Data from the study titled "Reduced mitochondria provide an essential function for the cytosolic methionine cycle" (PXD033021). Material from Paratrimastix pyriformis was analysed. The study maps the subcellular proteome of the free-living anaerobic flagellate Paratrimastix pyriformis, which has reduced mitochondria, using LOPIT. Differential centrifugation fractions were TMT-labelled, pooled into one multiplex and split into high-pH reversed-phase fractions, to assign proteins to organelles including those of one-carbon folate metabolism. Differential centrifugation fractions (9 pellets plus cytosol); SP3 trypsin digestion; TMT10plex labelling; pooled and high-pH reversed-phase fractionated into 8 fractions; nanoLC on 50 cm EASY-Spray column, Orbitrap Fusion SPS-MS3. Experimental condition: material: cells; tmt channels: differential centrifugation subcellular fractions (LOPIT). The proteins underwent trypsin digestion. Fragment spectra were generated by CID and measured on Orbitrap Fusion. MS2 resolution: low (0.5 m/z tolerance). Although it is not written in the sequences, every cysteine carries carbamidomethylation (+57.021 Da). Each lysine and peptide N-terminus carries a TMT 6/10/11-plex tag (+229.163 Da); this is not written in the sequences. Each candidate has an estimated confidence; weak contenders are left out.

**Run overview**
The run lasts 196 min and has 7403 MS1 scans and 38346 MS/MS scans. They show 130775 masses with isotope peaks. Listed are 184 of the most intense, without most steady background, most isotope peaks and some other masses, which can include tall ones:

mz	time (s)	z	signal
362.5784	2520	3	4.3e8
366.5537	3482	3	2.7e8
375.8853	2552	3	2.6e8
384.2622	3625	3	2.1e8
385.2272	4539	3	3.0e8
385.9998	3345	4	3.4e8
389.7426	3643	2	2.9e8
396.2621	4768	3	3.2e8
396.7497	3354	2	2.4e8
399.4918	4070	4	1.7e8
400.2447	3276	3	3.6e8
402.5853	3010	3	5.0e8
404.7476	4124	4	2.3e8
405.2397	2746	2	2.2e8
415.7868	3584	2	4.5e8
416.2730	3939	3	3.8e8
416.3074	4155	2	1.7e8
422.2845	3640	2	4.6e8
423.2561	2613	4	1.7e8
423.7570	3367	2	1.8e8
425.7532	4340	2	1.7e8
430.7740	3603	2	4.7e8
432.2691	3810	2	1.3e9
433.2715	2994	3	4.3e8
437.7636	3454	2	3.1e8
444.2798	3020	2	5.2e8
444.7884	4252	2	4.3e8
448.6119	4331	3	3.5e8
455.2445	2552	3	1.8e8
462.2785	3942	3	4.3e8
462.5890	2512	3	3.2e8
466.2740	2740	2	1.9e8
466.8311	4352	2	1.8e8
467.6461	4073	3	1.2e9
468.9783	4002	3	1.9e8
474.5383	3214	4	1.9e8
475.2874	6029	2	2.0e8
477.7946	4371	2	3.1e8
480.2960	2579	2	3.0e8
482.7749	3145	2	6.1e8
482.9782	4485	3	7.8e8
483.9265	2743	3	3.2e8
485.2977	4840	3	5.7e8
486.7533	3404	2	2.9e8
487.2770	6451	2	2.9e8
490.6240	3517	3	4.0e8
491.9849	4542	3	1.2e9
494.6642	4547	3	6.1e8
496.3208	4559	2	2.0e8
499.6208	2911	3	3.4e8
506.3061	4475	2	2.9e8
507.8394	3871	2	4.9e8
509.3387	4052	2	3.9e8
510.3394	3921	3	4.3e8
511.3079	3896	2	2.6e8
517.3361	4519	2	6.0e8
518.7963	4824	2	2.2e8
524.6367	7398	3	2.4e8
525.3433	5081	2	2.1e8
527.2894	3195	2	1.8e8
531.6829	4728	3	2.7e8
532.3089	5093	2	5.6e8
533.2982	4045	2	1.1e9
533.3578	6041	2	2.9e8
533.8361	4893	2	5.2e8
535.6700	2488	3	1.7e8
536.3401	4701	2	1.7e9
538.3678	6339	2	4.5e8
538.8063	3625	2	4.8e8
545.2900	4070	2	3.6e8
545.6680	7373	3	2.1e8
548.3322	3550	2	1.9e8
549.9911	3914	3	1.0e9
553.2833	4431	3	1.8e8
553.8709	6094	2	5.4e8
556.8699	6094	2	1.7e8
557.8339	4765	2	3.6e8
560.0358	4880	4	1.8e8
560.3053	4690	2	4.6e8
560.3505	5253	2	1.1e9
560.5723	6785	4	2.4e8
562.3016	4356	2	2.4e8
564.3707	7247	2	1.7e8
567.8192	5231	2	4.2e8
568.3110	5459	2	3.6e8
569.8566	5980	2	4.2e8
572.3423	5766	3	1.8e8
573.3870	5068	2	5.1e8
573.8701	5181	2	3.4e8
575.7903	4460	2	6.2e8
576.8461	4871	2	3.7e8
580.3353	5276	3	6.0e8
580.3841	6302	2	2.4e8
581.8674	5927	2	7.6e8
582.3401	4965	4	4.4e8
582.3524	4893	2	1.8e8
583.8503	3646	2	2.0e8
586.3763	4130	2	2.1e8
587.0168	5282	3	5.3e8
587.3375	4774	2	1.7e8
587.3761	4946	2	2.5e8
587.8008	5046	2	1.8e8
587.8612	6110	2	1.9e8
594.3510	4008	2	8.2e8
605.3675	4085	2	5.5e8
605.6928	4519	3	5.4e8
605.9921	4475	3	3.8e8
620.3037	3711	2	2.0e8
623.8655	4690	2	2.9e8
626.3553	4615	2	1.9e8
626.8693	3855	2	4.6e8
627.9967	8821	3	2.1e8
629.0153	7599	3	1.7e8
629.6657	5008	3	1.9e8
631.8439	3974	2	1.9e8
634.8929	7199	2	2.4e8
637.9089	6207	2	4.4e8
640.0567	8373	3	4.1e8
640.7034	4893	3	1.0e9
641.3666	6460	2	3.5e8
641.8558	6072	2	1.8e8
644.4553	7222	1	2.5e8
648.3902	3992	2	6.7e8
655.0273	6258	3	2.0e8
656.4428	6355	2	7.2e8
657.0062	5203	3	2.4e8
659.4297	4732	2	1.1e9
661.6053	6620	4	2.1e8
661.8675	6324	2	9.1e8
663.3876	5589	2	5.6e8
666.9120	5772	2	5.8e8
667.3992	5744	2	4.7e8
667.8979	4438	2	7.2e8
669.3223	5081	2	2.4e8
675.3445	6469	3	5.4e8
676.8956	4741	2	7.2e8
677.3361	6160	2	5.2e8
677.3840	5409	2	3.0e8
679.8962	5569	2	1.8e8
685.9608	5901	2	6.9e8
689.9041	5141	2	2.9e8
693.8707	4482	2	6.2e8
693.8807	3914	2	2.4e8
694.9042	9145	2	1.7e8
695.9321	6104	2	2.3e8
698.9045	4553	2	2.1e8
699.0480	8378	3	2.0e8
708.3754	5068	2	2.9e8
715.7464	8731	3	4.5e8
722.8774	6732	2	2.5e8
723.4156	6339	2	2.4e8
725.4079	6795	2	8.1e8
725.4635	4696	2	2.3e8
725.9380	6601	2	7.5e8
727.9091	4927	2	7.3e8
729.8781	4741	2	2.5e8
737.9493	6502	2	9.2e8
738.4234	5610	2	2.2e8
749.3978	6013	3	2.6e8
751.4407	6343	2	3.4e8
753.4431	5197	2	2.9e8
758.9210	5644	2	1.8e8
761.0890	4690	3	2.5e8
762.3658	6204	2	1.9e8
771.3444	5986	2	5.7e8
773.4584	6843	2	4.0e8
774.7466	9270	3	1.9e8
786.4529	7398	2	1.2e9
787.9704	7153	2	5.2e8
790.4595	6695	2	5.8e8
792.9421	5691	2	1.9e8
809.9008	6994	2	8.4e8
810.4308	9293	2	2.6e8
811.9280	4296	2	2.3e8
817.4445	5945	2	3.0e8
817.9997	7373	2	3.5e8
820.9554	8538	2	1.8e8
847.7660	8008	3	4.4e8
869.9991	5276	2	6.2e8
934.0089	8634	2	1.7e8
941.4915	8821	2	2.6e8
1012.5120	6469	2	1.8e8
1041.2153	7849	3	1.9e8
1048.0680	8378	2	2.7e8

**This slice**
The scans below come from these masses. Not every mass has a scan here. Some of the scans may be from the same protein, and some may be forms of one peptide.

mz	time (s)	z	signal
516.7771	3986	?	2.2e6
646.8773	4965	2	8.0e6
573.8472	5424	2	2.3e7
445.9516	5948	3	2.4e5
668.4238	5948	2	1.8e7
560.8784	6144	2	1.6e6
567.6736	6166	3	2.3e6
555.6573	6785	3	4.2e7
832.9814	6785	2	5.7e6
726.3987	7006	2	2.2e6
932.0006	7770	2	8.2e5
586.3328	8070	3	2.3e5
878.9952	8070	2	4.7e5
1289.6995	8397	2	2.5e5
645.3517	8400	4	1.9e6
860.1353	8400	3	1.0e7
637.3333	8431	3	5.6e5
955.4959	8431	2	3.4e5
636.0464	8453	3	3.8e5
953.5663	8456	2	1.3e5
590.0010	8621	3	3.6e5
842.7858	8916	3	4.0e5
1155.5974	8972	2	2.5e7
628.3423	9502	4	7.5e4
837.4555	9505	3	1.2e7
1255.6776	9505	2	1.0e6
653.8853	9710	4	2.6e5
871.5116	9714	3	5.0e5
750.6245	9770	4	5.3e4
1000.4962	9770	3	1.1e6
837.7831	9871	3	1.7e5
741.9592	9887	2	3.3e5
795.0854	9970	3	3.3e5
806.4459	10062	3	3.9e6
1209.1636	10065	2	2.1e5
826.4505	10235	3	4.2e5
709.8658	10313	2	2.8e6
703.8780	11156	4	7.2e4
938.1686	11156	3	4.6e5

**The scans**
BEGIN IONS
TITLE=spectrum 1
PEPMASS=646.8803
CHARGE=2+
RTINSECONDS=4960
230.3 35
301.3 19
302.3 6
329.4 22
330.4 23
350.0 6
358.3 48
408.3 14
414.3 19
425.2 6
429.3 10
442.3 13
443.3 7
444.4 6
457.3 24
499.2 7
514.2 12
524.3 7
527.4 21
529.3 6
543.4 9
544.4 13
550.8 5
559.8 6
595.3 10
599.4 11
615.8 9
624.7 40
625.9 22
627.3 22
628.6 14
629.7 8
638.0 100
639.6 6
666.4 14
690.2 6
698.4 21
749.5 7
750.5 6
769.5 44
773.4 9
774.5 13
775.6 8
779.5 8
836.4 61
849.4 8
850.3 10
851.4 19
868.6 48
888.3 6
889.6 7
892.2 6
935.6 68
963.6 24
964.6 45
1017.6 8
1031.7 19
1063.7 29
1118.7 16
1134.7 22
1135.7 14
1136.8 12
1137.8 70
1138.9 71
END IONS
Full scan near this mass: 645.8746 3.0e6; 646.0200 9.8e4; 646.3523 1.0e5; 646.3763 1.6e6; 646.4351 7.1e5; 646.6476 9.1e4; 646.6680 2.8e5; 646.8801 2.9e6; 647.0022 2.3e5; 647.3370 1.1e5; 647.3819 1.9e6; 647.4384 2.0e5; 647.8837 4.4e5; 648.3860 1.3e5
Suggested sequence: QVGLAAVYSR
Certainty: near certain, 99%
Interpreted peaks:
330.4: a1
358.3: b1
408.3: y3-NH3
425.2: y3
429.3: a2
457.3: b2
514.2: b3
524.3: y4
595.3: y5
599.4: a4
627.3: b4
638.0: p-H2O++
666.4: y6
698.4: b5
769.5: b6
779.5: y7
836.4: y8
851.4: b7-NH3
868.6: b7
935.6: y9
1031.7: b8
1118.7: b9

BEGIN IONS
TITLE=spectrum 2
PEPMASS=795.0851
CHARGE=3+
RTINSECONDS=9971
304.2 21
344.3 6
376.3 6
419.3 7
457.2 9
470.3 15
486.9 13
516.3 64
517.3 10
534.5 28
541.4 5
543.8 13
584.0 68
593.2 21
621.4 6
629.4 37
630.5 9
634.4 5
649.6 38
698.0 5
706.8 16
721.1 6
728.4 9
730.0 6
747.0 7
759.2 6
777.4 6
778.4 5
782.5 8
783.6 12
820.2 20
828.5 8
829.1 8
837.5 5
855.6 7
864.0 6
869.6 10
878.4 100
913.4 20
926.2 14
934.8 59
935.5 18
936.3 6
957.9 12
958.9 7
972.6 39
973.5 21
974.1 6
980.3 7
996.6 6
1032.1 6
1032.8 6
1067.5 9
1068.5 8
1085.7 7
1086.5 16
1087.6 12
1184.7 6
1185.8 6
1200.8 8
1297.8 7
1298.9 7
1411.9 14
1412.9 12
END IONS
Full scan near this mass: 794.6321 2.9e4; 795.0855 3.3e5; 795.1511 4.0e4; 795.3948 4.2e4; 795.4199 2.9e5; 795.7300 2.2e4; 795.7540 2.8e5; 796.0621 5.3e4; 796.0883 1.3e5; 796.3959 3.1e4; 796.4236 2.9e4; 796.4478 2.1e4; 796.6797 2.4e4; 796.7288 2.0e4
Suggested sequence: YEVSEFTVLNPFVLPN(deam)ER
Certainty: very likely, 95%
Interpreted peaks:
304.2: y2
419.3: y3
486.9: y8++
516.3: y4
517.3: y4 13C
543.8: y9++
621.4: b3
629.4: y5
630.5: y5 13C
649.6: b9++
706.8: b10++
728.4: y6
828.5: b12++
837.5: b5
878.4: b13++
934.8: b14++
972.6: y8
973.5: y8 13C
974.1: b15-H2O++
1067.5: b7-H2O
1085.7: b7
1086.5: y9
1087.6: y9 13C
1184.7: b8
1297.8: b9
1411.9: b10
1412.9: b10 13C

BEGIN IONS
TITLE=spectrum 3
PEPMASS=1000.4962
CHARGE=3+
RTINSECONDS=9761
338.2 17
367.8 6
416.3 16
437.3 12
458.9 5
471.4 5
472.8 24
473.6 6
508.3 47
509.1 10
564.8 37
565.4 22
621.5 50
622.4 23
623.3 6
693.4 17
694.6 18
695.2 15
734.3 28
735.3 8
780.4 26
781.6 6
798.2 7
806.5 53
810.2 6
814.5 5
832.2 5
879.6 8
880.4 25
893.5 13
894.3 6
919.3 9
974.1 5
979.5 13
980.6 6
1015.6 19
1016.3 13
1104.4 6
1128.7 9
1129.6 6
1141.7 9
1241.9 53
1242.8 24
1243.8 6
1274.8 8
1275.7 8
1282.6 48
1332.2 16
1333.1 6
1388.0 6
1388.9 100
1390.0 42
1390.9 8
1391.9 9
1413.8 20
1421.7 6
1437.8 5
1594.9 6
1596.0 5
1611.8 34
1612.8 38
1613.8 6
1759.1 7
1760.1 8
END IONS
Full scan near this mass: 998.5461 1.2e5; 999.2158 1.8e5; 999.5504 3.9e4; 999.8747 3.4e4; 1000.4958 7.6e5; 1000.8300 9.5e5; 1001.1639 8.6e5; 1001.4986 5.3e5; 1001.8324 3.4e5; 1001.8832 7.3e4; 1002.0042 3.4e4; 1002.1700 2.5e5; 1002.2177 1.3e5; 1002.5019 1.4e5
Suggested sequence: ETCNPLALLFPEDETM(ox)LSANAVYR
Certainty: near certain, 99%
Interpreted peaks:
338.2: y2
367.8: b4++
416.3: b5++
437.3: y3
472.8: b6++
508.3: y4
564.8: b8++
621.5: b9++
622.4: y5
623.3: y5 13C
693.4: y6
695.2: b10++
734.3: b4
735.3: b4 13C
780.4: y7
781.6: y7 13C
806.5: y14++
814.5: b5-NH3
880.4: y15++
893.5: y8
1015.6: b7
1128.7: b8
1129.6: b8 13C
1141.7: y10
1241.9: b9
1242.8: b9 13C
1282.6: b21++
1388.9: b10
1390.0: b10 13C
1611.8: y14
1612.8: y14 13C

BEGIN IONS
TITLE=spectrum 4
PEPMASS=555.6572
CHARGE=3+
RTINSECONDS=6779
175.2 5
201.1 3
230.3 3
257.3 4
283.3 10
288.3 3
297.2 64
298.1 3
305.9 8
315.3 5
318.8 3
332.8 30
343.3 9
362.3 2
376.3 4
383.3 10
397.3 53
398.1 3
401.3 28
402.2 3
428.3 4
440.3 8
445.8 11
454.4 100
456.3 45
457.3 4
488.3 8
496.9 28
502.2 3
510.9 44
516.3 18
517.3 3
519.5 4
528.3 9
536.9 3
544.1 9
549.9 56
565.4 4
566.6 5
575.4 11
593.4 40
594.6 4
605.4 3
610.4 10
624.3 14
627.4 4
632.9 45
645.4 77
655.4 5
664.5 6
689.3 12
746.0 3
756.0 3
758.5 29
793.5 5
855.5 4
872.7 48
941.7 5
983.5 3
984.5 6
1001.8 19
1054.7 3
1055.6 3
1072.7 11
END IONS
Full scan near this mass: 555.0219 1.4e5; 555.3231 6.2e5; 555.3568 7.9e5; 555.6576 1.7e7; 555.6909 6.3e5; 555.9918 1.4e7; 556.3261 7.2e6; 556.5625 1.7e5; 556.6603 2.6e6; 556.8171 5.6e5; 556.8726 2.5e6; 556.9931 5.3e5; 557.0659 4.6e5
Suggested sequence: LLHAENIEDLIR
Certainty: near certain, 99%
Interpreted peaks:
175.2: y1
288.3: y2
297.2: b3++
315.3: a1
332.8: b4++
343.3: b1
383.3: y3-H2O
397.3: b5++
401.3: y3
402.2: y3 13C
454.4: b6++
456.3: b2
457.3: b2 13C
510.9: b7++
516.3: y4
517.3: y4 13C
528.3: y9-H2O++ or y9-NH3++
536.9: y9++
549.9: p-H2O+++
565.4: a3
575.4: b8++ or b3-H2O
593.4: b3
594.6: b3 13C
605.4: y10++
624.3: b9-H2O++ or b9-NH3++
627.4: y5-H2O
632.9: b9++
645.4: y5
664.5: b4
689.3: b10++
746.0: b11++
758.5: y6
793.5: b5
872.7: y7
1001.8: y8
1072.7: y9

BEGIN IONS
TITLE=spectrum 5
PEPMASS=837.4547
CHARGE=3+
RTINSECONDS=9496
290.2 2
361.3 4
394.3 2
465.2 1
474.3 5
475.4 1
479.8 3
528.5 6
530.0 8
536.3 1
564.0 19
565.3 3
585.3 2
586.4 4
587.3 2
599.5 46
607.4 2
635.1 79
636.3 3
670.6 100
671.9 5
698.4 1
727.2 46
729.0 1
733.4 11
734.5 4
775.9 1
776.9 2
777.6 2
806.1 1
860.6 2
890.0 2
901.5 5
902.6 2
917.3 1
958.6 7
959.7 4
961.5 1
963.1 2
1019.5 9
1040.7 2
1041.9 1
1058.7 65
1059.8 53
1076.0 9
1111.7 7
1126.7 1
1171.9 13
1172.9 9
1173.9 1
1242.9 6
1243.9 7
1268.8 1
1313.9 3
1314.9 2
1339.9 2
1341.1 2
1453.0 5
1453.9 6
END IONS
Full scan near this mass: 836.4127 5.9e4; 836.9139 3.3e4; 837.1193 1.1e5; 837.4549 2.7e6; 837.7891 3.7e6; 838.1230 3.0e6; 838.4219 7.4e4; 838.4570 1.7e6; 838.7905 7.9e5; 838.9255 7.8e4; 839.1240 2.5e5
Suggested sequence: MGFPAPAGPAAAALPTCLLLADR
Certainty: near certain, 99%
Interpreted peaks:
474.3: y4
475.4: y4 13C
479.8: b8++
528.5: b9++
530.0: y9++
564.0: b10++
565.3: b3
586.4: y10++
599.5: b11++
635.1: b12++
670.6: b13++
727.2: b14++
733.4: b5
734.5: b5 13C
901.5: b7
902.6: b7 13C
958.6: b8
959.7: b8 13C
1019.5: b19++
1058.7: y9
1059.8: y9 13C
1076.0: b20++ or y22++
1171.9: y10
1172.9: y10 13C
1242.9: y11
1268.8: b12
1313.9: y12
1314.9: y12 13C
1453.0: b14

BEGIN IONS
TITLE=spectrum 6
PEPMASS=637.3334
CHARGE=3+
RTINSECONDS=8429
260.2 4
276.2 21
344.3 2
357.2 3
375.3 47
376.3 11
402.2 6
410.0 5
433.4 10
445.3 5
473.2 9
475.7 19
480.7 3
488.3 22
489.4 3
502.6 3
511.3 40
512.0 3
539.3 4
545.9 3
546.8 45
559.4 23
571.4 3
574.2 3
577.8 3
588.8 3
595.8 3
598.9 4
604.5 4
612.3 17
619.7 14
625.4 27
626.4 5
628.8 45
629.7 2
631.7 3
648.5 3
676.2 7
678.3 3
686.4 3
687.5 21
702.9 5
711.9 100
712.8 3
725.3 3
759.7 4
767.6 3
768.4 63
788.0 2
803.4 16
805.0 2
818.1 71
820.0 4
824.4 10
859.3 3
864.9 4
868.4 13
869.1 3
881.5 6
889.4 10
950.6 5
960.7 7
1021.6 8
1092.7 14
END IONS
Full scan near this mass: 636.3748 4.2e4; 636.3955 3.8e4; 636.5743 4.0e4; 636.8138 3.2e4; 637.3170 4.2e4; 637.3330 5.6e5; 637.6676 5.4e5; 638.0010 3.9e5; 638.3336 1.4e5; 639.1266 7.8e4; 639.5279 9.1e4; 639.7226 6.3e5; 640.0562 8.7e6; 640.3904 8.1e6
Suggested sequence: CLANDFAAMQALVTR
Certainty: near certain, 99%
Interpreted peaks:
276.2: y2
357.2: y3-H2O
375.3: y3
376.3: y3 13C
410.0: y7++
445.3: y8++
480.7: y9++
488.3: y4
489.4: y4 13C
511.3: b7++
546.8: b8++
559.4: y5
612.3: b9++ or y11++
687.5: y6
702.9: b11-H2O++
711.9: b11++
768.4: b12++
803.4: b5
818.1: b13++
868.4: b14++
889.4: y8
950.6: b6
960.7: y9
1021.6: b7

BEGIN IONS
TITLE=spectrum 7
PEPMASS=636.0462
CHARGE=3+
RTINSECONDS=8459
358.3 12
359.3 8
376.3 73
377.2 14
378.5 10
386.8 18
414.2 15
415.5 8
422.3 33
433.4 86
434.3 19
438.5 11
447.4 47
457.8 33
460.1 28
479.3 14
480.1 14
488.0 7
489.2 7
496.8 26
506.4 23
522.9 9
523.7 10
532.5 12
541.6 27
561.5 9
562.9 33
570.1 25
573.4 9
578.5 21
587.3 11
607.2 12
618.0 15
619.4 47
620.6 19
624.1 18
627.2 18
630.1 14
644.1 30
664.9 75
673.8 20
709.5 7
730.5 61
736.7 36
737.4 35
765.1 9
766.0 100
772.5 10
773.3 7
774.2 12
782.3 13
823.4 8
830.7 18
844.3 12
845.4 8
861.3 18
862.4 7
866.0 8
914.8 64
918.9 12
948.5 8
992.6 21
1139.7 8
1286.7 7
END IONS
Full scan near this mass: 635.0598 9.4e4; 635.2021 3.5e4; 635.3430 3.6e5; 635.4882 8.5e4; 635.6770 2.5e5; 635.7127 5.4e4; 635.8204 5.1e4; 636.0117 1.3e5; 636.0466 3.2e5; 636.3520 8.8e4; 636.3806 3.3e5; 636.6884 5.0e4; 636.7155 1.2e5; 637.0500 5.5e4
Suggested sequence: SVSGLVAAPLFGMAK
Certainty: near certain, 99%
Interpreted peaks:
376.3: y1
377.2: y1 13C
422.3: b7++
447.4: y2
457.8: b8++
488.0: y7-H2O++
496.8: y7++
506.4: b9++
532.5: y8++ or a4
561.5: y3-NH3
562.9: b10++
578.5: y3
664.9: b12++
730.5: b13++
766.0: b14++
772.5: b6
914.8: b8
992.6: y7

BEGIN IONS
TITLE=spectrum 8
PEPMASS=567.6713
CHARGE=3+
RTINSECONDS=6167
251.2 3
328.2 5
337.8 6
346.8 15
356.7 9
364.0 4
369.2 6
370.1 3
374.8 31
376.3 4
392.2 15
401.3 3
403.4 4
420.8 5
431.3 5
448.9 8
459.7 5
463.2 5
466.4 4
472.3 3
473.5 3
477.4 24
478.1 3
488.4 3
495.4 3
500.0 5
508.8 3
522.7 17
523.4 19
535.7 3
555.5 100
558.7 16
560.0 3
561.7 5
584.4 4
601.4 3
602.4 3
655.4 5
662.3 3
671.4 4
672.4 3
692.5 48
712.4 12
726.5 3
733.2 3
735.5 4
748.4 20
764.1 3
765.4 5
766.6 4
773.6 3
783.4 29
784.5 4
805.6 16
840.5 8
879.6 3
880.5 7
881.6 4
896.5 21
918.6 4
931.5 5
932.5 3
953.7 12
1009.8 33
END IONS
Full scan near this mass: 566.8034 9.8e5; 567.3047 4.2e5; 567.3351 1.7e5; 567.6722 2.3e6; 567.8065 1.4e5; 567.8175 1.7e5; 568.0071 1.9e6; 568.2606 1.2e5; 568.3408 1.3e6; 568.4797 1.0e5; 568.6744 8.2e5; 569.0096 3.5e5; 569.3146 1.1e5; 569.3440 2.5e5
Suggested sequence: EGPAAGALLHPLLGR
Certainty: near certain, 99%
Interpreted peaks:
346.8: y6++
356.7: b6++
392.2: b7++
403.4: y7++
555.5: y5
584.4: b4
655.4: b5
692.5: y6
712.4: b6
764.1: b14++
783.4: b7
784.5: b7 13C
805.6: y7
896.5: b8
918.6: y8
1009.8: b9

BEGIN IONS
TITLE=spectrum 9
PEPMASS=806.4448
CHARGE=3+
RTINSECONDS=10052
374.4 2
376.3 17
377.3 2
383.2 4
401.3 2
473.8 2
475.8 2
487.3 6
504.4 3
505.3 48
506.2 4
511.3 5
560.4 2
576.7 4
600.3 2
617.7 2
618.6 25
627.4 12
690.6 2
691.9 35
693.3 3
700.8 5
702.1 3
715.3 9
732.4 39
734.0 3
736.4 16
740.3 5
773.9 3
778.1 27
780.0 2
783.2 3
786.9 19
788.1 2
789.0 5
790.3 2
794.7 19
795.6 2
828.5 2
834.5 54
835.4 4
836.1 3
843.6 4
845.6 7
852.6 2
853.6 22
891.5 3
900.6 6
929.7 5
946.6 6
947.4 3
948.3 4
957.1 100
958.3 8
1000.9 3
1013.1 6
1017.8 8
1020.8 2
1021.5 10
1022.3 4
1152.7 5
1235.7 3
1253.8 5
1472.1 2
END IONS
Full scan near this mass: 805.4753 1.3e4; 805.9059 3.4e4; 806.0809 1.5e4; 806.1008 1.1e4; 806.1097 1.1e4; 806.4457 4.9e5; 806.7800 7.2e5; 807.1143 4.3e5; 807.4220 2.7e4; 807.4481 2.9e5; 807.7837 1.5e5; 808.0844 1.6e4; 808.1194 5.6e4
Suggested sequence: FAEYLPAMTFATLNIEK
Certainty: near certain, 99%
Interpreted peaks:
376.3: y1
473.8: y6++
487.3: y2-H2O
505.3: y2
506.2: y2 13C
618.6: y3 or b9-H2O++
627.4: b9++
691.9: b10-H2O++
715.3: y4-NH3
732.4: y4
736.4: b11++
740.3: b4
778.1: b12-H2O++
783.2: y12++
786.9: b12++
834.5: b13-H2O++
843.6: b13++
845.6: y5
853.6: b5
891.5: b14-H2O++
900.6: b14++
946.6: y6
957.1: b15++
1017.8: y7
1021.5: b7 or b16++
1152.7: b8
1235.7: b9-H2O
1253.8: b9

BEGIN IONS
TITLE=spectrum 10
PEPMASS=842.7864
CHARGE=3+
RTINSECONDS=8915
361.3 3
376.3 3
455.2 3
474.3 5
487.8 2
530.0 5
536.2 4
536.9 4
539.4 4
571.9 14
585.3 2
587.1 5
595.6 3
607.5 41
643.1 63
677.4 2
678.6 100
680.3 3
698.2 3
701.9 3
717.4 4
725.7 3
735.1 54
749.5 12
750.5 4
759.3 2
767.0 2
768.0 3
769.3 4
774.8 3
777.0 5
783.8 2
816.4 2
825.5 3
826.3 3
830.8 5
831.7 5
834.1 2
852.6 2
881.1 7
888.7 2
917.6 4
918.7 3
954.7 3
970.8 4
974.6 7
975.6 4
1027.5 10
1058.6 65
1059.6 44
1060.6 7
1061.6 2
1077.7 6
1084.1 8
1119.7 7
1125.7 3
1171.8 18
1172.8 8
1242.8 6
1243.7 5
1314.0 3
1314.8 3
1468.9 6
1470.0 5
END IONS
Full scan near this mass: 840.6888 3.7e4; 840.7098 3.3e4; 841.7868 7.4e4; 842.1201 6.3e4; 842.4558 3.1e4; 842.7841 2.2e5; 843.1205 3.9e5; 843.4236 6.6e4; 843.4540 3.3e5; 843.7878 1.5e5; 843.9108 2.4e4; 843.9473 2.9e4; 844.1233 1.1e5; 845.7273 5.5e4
Compared with scan 5, this peptide measures about 16.00 Da heavier. Shared peaks include scan 5's y4, y9, y10, y11 and y12. Shifted by that mass, divided by the ion's charge: scan 5's b5 to 749.5, b7 to 917.6, b8 to 974.6, b10++ to 571.9, b11++ to 607.5.
Suggested sequence: M(ox)GFPAPAGPAAAALPTCLLLADR
Certainty: near certain, 99%
Interpreted peaks:
361.3: y3
474.3: y4
571.9: b10++
607.5: b11++
643.1: b12++
678.6: b13++
735.1: b14++
749.5: b5
750.5: b5 13C
777.0: y15++
834.1: b16++
917.6: b7
970.8: b18++
974.6: b8
975.6: b8 13C
1027.5: b19++
1058.6: y9
1059.6: y9 13C
1171.8: y10
1172.8: y10 13C
1242.8: y11
1243.7: y11 13C
1314.0: y12
1314.8: y12 13C
1468.9: b14
1470.0: b14 13C

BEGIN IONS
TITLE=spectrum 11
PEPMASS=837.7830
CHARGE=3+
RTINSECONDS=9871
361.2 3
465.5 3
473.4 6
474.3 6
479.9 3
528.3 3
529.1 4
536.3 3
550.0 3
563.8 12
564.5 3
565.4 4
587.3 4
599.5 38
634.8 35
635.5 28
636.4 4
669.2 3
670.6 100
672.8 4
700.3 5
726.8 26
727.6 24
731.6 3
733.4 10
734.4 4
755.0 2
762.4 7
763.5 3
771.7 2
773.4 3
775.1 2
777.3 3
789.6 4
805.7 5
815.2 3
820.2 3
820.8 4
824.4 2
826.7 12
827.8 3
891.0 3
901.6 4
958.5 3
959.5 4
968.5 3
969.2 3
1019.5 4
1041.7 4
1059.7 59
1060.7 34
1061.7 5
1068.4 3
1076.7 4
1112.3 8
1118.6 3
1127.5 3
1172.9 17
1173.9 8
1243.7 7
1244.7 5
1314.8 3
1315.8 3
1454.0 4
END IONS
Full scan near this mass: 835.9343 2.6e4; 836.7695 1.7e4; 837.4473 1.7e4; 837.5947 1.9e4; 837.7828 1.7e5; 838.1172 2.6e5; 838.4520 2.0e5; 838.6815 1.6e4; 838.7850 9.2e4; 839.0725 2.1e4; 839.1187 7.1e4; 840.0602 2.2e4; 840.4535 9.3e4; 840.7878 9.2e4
Suggested sequence: unidentified

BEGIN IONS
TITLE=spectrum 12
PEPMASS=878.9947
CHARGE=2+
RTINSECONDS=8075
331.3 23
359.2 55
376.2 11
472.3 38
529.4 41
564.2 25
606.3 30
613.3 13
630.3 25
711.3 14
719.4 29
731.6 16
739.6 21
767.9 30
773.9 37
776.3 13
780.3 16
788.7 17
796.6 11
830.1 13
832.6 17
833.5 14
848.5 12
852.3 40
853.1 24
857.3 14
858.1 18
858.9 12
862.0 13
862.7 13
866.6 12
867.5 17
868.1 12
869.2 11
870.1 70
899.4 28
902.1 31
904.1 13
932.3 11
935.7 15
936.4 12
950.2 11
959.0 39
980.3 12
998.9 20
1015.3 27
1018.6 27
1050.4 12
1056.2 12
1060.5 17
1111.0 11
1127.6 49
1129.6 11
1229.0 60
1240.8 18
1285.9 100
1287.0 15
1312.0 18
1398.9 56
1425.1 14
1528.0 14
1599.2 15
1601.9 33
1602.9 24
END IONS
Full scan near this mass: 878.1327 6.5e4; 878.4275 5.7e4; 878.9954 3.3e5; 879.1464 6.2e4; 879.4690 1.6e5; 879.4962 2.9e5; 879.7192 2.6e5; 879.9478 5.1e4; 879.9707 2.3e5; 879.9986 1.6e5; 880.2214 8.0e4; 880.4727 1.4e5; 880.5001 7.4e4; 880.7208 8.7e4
Suggested sequence: ELGPLCVELAIASR
Certainty: near certain, 99%
Interpreted peaks:
331.3: a1
359.2: b1
472.3: b2
529.4: b3
630.3: y6
739.6: b5
870.1: p-H2O++
899.4: b6
1018.6: y9
1127.6: b8
1229.0: y11
1240.8: b9
1285.9: y12
1287.0: y12 13C
1398.9: y13

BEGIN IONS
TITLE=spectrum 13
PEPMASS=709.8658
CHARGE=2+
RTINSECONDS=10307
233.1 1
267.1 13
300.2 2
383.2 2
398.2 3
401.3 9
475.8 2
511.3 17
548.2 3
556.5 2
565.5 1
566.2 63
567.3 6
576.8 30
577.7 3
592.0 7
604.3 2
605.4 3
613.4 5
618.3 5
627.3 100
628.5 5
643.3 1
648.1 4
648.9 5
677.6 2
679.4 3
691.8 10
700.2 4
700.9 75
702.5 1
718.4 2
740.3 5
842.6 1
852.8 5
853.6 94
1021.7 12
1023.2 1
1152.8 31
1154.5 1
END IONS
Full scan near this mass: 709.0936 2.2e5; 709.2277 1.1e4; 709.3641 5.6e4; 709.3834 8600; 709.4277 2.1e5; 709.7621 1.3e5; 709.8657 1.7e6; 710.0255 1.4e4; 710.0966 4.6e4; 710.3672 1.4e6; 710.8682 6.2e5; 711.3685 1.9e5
Relative to scan 9, this peptide measures about 998.60 Da lighter. Recurring here: scan 9's b4, b5 and b8.
Suggested sequence: FAEYLPAMTF
Certainty: near certain, 99%
Interpreted peaks:
267.1: y2
398.2: y3
548.2: y5-H2O
566.2: y5
567.3: y5 13C
679.4: y6
700.9: p-H2O++
740.3: b4
853.6: b5
1021.7: b7
1152.8: b8

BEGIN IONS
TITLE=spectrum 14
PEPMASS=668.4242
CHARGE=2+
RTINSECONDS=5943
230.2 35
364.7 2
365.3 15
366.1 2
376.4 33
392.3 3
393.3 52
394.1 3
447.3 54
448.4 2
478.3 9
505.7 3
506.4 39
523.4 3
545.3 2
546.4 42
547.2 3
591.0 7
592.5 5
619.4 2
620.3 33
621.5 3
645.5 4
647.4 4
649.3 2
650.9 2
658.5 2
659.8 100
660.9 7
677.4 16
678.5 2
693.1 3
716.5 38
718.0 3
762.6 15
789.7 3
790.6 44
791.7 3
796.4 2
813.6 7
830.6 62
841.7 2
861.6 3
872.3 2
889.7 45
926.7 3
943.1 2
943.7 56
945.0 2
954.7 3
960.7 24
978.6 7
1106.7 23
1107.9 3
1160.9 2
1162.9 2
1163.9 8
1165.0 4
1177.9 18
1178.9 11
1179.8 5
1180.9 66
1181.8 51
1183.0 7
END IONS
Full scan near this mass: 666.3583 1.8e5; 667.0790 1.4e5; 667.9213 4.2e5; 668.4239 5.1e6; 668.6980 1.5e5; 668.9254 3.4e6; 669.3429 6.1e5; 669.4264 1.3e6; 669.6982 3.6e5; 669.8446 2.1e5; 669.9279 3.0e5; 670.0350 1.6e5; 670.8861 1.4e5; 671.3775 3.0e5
Suggested sequence: YLNGLVAK
Certainty: near certain, 99%
Interpreted peaks:
365.3: a1
376.4: y1
393.3: b1
447.3: y2
448.4: y2 13C
478.3: a2
506.4: b2
546.4: y3
547.2: y3 13C
592.5: a3
620.3: b3
621.5: b3 13C
659.8: p-H2O++
677.4: b4
678.5: b4 13C
716.5: y5
762.6: a5
790.6: b5
791.7: b5 13C
813.6: y6-NH3
830.6: y6
861.6: a6
889.7: b6
926.7: y7-NH3
943.7: y7
960.7: b7

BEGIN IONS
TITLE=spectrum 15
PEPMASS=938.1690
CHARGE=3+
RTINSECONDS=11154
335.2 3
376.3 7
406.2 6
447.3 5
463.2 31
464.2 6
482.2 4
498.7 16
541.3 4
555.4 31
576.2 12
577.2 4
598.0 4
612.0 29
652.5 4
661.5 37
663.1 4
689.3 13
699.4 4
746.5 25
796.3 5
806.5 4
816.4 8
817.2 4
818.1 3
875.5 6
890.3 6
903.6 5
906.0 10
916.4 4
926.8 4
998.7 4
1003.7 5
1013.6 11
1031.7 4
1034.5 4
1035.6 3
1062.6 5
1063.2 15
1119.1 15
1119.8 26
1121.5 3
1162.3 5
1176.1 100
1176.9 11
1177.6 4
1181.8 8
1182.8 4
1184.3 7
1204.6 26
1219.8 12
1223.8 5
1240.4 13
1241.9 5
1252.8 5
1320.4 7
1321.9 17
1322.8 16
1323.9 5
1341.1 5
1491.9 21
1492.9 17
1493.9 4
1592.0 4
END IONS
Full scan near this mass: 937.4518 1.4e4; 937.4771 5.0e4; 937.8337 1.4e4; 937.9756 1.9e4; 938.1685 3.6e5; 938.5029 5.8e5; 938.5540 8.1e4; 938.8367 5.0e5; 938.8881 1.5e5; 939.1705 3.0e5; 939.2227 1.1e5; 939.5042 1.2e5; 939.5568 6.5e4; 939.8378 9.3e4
Suggested sequence: DHIVMGNIIVPAAAFMDVLLGACR
Certainty: near certain, 99%
Interpreted peaks:
335.2: y2
406.2: y3
463.2: y4
464.2: y4 13C
482.2: b2
498.7: b7++
555.4: b8++
576.2: y5
577.2: y5 13C
612.0: b9++
661.5: b10++
689.3: y6
746.5: y14++
890.3: b15++
903.6: y8
1034.5: y9
1035.6: y9 13C
1062.6: b18++
1119.1: b19++
1176.1: b20++
1181.8: y10
1182.8: y10 13C
1204.6: b21++ or b9-H2O
1252.8: y11
1321.9: b10
1322.8: b10 13C
1491.9: y14
1492.9: y14 13C

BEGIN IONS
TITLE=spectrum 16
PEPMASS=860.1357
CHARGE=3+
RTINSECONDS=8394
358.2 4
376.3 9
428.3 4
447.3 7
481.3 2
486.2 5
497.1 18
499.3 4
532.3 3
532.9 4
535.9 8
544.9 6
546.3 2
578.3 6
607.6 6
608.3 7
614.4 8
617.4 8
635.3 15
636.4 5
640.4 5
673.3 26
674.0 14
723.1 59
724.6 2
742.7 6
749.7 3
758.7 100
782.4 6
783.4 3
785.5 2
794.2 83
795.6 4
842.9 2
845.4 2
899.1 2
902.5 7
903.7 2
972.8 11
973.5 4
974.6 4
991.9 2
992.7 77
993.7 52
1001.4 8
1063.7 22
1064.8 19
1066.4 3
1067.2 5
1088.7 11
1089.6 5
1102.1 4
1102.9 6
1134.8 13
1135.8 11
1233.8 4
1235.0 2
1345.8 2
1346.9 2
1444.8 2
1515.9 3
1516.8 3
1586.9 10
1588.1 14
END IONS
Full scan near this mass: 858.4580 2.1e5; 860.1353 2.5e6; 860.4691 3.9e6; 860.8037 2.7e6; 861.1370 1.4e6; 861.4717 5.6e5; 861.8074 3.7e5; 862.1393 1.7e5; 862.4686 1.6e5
Relative to scan 7, the neutral mass is about 672.27 Da heavier. Shared peaks include scan 7's y1, y2, y3, y7 and y7++. Moved by the same mass, divided by the ion's charge: that scan's b6 to 1444.8 (b14 here), b7++ to 758.7 (b15++ here), b8 to 1586.9 (b16 here), b8++ to 794.2 (b16++ here), b10++ to 899.1 (b18++ here).
Suggested sequence: GAQGAGACSVSGLVAAPLFGMAK
Certainty: near certain, 99%
Interpreted peaks:
376.3: y1
447.3: y2
497.1: y7++
578.3: y3
614.4: b5
635.3: y4
636.4: y4 13C
673.3: b13++
674.0: y11++
723.1: b14++
758.7: b15++
782.4: y5
783.4: y5 13C
794.2: b16++
795.6: y14++
899.1: b18++
902.5: b8
903.7: b8 13C
972.8: b19++
992.7: y7
993.7: y7 13C
1063.7: y8
1088.7: b10
1089.6: b10 13C
1134.8: y9
1135.8: y9 13C
1233.8: y10
1235.0: y10 13C
1345.8: b13
1444.8: b14
1515.9: b15
1516.8: b15 13C
1586.9: b16

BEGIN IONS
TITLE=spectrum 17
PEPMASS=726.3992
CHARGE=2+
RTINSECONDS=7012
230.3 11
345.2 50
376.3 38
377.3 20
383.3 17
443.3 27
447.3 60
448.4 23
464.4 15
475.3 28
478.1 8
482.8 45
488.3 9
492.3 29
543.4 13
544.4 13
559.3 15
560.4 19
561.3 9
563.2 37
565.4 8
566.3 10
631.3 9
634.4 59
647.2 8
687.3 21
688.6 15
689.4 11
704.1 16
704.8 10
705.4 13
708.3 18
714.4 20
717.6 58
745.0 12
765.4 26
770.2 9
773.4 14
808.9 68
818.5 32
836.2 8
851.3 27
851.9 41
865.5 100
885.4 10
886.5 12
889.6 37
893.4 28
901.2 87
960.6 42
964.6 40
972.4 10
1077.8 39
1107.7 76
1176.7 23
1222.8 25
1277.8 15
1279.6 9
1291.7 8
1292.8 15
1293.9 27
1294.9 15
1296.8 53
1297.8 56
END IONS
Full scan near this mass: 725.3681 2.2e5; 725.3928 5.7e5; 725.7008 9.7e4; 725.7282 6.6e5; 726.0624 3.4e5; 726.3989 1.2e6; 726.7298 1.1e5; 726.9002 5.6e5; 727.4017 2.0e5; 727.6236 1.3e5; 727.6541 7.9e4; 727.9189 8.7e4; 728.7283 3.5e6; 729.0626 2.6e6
Against scan 6, this peptide measures about 458.19 Da lighter. Recurring here: scan 6's y4, y5, y8 and y9. Shifted by that mass: scan 6's b5 to 345.2 (b1 here), b6 to 492.3 (b2 here), b7 to 563.2 (b3 here).
Suggested sequence: DFAAMQALVTR
Certainty: near certain, 99%
Interpreted peaks:
345.2: b1
464.4: a2
488.3: y4
492.3: b2
559.3: y5
563.2: b3
634.4: b4
717.6: p-H2O++
765.4: b5
818.5: y7
889.6: y8
893.4: b6
960.6: y9
964.6: b7
1107.7: y10
1176.7: b9
1277.8: b10

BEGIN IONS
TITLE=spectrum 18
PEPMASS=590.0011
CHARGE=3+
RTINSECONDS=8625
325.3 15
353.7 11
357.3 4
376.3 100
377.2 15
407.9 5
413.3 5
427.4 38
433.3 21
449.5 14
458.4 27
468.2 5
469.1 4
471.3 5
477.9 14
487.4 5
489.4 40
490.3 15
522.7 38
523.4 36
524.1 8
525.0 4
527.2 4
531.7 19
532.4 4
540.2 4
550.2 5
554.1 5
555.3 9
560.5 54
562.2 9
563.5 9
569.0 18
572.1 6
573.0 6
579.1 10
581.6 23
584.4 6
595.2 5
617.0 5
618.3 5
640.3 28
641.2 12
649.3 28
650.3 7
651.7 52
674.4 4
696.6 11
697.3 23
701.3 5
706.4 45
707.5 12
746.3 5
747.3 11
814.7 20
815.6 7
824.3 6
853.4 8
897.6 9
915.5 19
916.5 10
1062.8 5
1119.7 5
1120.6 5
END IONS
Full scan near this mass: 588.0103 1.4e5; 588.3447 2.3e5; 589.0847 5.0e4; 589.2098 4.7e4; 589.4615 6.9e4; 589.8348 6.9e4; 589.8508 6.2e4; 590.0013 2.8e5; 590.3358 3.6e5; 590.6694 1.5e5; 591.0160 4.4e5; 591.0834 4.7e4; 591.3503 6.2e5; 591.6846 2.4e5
Suggested sequence: AWVDITFGCLK
Certainty: near certain, 99%
Interpreted peaks:
325.3: y3++
353.7: y4++
376.3: y1
377.2: y1 13C
407.9: b5++
427.4: y5++
449.5: b6-H2O++
458.4: b6++
477.9: y6++
487.4: b2
489.4: y2
490.3: y2 13C
522.7: b7-H2O++
531.7: b7++
560.5: b8++
640.3: b9++
649.3: y3
650.3: y3 13C
697.3: b10++
701.3: b4
706.4: y4
707.5: y4 13C
853.4: y5
915.5: b6
916.5: b6 13C
1119.7: b8

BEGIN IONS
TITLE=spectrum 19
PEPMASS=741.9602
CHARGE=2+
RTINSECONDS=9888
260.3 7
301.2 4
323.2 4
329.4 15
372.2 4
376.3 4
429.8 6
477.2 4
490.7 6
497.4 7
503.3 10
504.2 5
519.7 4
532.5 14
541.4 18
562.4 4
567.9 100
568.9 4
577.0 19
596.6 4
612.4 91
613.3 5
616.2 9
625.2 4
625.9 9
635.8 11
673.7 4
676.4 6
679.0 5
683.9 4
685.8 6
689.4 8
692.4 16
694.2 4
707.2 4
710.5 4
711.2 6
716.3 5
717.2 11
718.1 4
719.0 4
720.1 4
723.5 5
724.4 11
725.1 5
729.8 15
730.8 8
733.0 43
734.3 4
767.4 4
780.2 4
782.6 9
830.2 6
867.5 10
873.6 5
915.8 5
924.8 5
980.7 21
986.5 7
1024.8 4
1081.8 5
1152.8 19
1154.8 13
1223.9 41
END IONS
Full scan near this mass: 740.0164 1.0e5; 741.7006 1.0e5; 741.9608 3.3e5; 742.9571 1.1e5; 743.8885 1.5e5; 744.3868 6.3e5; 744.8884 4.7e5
Suggested sequence: VPAVGTLLTAAQL
Certainty: near certain, 99%
Interpreted peaks:
260.3: y2
301.2: a1
329.4: b1
497.4: b3
503.3: y5
596.6: b4
616.2: y6
729.8: y7
730.8: y7 13C
733.0: p-H2O++
867.5: b7
980.7: b8
1081.8: b9
1152.8: b10
1154.8: y12
1223.9: b11

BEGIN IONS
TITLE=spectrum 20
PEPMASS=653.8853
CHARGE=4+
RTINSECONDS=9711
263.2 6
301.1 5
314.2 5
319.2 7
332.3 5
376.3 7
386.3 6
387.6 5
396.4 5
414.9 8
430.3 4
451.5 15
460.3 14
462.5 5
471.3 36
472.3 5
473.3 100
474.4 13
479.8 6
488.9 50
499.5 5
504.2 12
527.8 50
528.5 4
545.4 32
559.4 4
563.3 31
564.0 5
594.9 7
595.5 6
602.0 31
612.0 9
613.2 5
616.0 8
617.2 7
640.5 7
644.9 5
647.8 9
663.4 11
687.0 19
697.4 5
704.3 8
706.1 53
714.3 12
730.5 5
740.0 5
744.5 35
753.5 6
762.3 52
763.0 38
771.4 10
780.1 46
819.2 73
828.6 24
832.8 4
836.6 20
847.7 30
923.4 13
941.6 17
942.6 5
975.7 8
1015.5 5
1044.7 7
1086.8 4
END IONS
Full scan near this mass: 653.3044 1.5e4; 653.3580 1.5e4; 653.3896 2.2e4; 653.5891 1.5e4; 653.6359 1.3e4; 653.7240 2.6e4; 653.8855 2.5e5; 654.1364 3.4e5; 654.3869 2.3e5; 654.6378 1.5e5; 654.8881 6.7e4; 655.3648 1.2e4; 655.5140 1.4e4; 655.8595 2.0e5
Suggested sequence: GVINSAGLLADGLLLGQQW(kyn)PK
Certainty: very likely, 90%
Interpreted peaks:
332.3: y3++
376.3: y1
386.3: b2
396.4: y4++
414.9: b7++
460.3: y5++
473.3: y2
474.4: y2 13C
488.9: y6++
499.5: b3
545.4: y7++
563.3: b10++
595.5: b4-H2O
602.0: y8++
612.0: b11-H2O++
663.4: y3
687.0: y10++
706.1: b13++
744.5: y11++
762.3: b14++
771.4: b6
780.1: y12++
819.2: b15++
828.6: b7
836.6: y13++
847.7: b16++
923.4: b8-H2O
941.6: b8
942.6: b8 13C
975.7: b18++

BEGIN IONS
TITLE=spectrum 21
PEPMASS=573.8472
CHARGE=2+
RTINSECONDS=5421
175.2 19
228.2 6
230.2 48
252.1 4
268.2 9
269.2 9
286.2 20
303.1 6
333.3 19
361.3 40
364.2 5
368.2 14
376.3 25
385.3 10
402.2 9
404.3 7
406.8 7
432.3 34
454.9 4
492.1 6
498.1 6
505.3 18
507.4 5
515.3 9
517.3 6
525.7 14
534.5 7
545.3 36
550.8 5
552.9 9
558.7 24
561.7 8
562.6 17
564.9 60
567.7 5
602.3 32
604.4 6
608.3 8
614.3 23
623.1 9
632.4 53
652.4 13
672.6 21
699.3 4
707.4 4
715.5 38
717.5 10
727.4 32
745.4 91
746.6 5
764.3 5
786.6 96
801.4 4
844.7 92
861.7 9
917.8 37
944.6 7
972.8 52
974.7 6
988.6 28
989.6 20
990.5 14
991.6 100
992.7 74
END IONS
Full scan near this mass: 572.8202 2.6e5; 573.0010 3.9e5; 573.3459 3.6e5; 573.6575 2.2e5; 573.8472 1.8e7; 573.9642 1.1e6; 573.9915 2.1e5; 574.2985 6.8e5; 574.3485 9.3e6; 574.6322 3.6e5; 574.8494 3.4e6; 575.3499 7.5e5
Suggested sequence: MALSIVQR
Certainty: near certain, 99%
Interpreted peaks:
175.2: y1
286.2: y2-NH3
303.1: y2
333.3: a1
361.3: b1
385.3: y3-NH3
402.2: y3
404.3: a2
432.3: b2
515.3: y4
517.3: a3
545.3: b3
564.9: p-H2O++
602.3: y5
604.4: a4
614.3: b4-H2O
632.4: b4
715.5: y6
717.5: a5
727.4: b5-H2O
745.4: b5
746.6: b5 13C
786.6: y7
844.7: b6
944.6: a7

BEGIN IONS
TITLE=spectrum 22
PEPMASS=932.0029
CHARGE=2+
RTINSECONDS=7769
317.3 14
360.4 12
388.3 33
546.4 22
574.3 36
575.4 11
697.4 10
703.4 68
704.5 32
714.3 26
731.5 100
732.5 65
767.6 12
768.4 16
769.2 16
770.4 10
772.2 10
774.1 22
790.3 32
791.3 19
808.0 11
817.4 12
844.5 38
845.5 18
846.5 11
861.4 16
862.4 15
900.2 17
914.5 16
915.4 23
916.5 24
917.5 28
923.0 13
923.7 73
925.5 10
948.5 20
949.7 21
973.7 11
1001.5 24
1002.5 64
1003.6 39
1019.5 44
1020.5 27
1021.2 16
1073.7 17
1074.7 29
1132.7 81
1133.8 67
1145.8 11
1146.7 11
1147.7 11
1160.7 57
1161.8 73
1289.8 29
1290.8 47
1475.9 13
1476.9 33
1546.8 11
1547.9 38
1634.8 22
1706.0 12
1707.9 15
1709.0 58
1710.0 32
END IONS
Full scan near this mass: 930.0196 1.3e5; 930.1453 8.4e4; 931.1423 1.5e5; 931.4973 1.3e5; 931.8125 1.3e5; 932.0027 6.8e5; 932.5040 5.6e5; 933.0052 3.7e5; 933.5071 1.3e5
Suggested sequence: SAWESASALPAQFLR
Certainty: near certain, 99%
Interpreted peaks:
317.3: b1
360.4: a2
388.3: b2
546.4: a3
574.3: b3
575.4: b3 13C
703.4: b4
704.5: b4 13C
731.5: y6
774.1: y14++
790.3: b5
791.3: b5 13C
844.5: y7
845.5: y7 13C
861.4: b6
923.0: p-H2O++
948.5: b7
1001.5: b8-H2O
1002.5: y9
1003.6: y9 13C
1019.5: b8
1020.5: b8 13C
1073.7: y10
1132.7: b9
1133.8: b9 13C
1160.7: y11
1289.8: y12
1475.9: y13
1546.8: y14

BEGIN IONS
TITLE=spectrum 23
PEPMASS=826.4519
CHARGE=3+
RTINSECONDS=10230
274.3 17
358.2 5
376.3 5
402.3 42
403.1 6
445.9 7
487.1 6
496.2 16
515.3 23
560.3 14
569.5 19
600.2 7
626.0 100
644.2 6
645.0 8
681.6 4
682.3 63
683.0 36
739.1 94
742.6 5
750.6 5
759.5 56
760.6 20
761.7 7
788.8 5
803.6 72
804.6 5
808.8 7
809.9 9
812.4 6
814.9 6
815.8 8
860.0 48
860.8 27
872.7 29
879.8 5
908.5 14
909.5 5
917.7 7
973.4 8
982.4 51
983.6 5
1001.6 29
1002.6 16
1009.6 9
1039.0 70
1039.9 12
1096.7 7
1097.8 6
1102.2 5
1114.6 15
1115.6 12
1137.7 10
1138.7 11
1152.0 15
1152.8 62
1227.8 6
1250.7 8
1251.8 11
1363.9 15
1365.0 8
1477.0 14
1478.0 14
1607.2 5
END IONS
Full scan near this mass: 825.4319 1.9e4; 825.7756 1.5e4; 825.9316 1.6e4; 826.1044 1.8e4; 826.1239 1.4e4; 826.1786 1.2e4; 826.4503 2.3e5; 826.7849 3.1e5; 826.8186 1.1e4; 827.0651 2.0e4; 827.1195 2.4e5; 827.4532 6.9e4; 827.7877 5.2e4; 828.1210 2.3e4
Suggested sequence: VYDETATQLLLEIDELQVR
Certainty: near certain, 99%
Interpreted peaks:
274.3: y2
402.3: y3
515.3: y4
569.5: b8++
626.0: b9++
682.3: b10++
739.1: b11++
742.6: y6-NH3
759.5: y6
760.6: y6 13C
803.6: b12++
860.0: b13++
872.7: y7
908.5: b6
909.5: b6 13C
917.7: b14++
982.4: b15++
1001.6: y8
1002.6: y8 13C
1009.6: b7
1039.0: b16++
1096.7: y9-H2O
1097.8: y9-H2O 13C
1114.6: y9
1115.6: y9 13C
1137.7: b8
1152.0: b18++
1227.8: y10
1250.7: b9
1363.9: b10
1365.0: b10 13C
1477.0: b11
1478.0: b11 13C

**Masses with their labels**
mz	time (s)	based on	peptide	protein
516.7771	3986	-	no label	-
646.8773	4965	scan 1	QVGLAAVYSR	Narbonolide/10-deoxymethynolide synthase PikA1 (A0ABQ8U9J5)
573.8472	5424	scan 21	MALSIVQR	Narbonolide/10-deoxymethynolide synthase PikA1 (A0ABQ8U9J5)
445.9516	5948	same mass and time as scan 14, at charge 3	YLNGLVAK	Narbonolide/10-deoxymethynolide synthase PikA1 (A0ABQ8U9J5)
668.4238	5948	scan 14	YLNGLVAK	Narbonolide/10-deoxymethynolide synthase PikA1 (A0ABQ8U9J5)
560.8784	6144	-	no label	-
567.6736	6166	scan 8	EGPAAGALLHPLLGR	Narbonolide/10-deoxymethynolide synthase PikA1 (A0ABQ8U9J5)
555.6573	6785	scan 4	LLHAENIEDLIR	Narbonolide/10-deoxymethynolide synthase PikA1 (A0ABQ8U9J5)
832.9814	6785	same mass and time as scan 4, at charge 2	LLHAENIEDLIR	Narbonolide/10-deoxymethynolide synthase PikA1 (A0ABQ8U9J5)
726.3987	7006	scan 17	DFAAMQALVTR	Narbonolide/10-deoxymethynolide synthase PikA1 (A0ABQ8U9J5)
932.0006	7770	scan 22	SAWESASALPAQFLR	Narbonolide/10-deoxymethynolide synthase PikA1 (A0ABQ8U9J5)
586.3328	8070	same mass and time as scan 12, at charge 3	ELGPLCVELAIASR	Narbonolide/10-deoxymethynolide synthase PikA1 (A0ABQ8U9J5)
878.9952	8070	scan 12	ELGPLCVELAIASR	Narbonolide/10-deoxymethynolide synthase PikA1 (A0ABQ8U9J5)
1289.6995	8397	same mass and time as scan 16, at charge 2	GAQGAGACSVSGLVAAPLFGMAK	Narbonolide/10-deoxymethynolide synthase PikA1 (A0ABQ8U9J5)
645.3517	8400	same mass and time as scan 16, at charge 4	GAQGAGACSVSGLVAAPLFGMAK	Narbonolide/10-deoxymethynolide synthase PikA1 (A0ABQ8U9J5)
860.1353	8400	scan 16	GAQGAGACSVSGLVAAPLFGMAK	Narbonolide/10-deoxymethynolide synthase PikA1 (A0ABQ8U9J5)
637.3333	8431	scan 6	CLANDFAAMQALVTR	Narbonolide/10-deoxymethynolide synthase PikA1 (A0ABQ8U9J5)
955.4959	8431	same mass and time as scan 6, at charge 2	CLANDFAAMQALVTR	Narbonolide/10-deoxymethynolide synthase PikA1 (A0ABQ8U9J5)
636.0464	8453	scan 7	SVSGLVAAPLFGMAK	Narbonolide/10-deoxymethynolide synthase PikA1 (A0ABQ8U9J5)
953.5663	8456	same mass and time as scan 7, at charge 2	SVSGLVAAPLFGMAK	Narbonolide/10-deoxymethynolide synthase PikA1 (A0ABQ8U9J5)
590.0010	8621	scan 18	AWVDITFGCLK	Narbonolide/10-deoxymethynolide synthase PikA1 (A0ABQ8U9J5)
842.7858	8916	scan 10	M(ox)GFPAPAGPAAAALPTCLLLADR	Narbonolide/10-deoxymethynolide synthase PikA1 (A0ABQ8U9J5)
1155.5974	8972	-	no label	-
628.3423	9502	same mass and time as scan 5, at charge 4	MGFPAPAGPAAAALPTCLLLADR	Narbonolide/10-deoxymethynolide synthase PikA1 (A0ABQ8U9J5)
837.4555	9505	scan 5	MGFPAPAGPAAAALPTCLLLADR	Narbonolide/10-deoxymethynolide synthase PikA1 (A0ABQ8U9J5)
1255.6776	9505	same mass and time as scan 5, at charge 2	MGFPAPAGPAAAALPTCLLLADR	Narbonolide/10-deoxymethynolide synthase PikA1 (A0ABQ8U9J5)
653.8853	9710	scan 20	GVINSAGLLADGLLLGQQW(kyn)PK	Narbonolide/10-deoxymethynolide synthase PikA1 (A0ABQ8U9J5)
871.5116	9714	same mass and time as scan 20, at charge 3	GVINSAGLLADGLLLGQQW(kyn)PK	Narbonolide/10-deoxymethynolide synthase PikA1 (A0ABQ8U9J5)
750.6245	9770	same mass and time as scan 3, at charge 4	ETCNPLALLFPEDETM(ox)LSANAVYR	Narbonolide/10-deoxymethynolide synthase PikA1 (A0ABQ8U9J5)
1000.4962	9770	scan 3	ETCNPLALLFPEDETM(ox)LSANAVYR	Narbonolide/10-deoxymethynolide synthase PikA1 (A0ABQ8U9J5)
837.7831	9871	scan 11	no label	-
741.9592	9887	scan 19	VPAVGTLLTAAQL	Narbonolide/10-deoxymethynolide synthase PikA1 (A0ABQ8U9J5)
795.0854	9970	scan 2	YEVSEFTVLNPFVLPN(deam)ER	Narbonolide/10-deoxymethynolide synthase PikA1 (A0ABQ8U9J5)
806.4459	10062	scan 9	FAEYLPAMTFATLNIEK	Narbonolide/10-deoxymethynolide synthase PikA1 (A0ABQ8U9J5)
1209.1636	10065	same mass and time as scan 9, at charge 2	FAEYLPAMTFATLNIEK	Narbonolide/10-deoxymethynolide synthase PikA1 (A0ABQ8U9J5)
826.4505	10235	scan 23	VYDETATQLLLEIDELQVR	Narbonolide/10-deoxymethynolide synthase PikA1 (A0ABQ8U9J5)
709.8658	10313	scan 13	FAEYLPAMTF	Narbonolide/10-deoxymethynolide synthase PikA1 (A0ABQ8U9J5)
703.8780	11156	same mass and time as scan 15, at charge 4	DHIVMGNIIVPAAAFMDVLLGACR	Narbonolide/10-deoxymethynolide synthase PikA1 (A0ABQ8U9J5)
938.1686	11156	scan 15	DHIVMGNIIVPAAAFMDVLLGACR	Narbonolide/10-deoxymethynolide synthase PikA1 (A0ABQ8U9J5)

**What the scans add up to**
- Scans 1, 2, 3, 4, 5, 6, 7, 8, 9, 10, 12, 13, 14, 15, 16, 17, 18, 19, 20, 21, 22 and 23: 21 peptides of Narbonolide/10-deoxymethynolide synthase PikA1 (PAPYR_8948, A0ABQ8U9J5). These scans cover residues 3749-3763, 3791-3814, 3826-3843, 3970-3979, 4018-4029, 4034-4052, 4085-4099, 4151-4163, 4222-4235, 4246-4269, 4276-4291, 4347-4363, 4417-4427, 4498-4520, 4638-4660, 4807-4821 and 4828-4848 of its 17079 residues.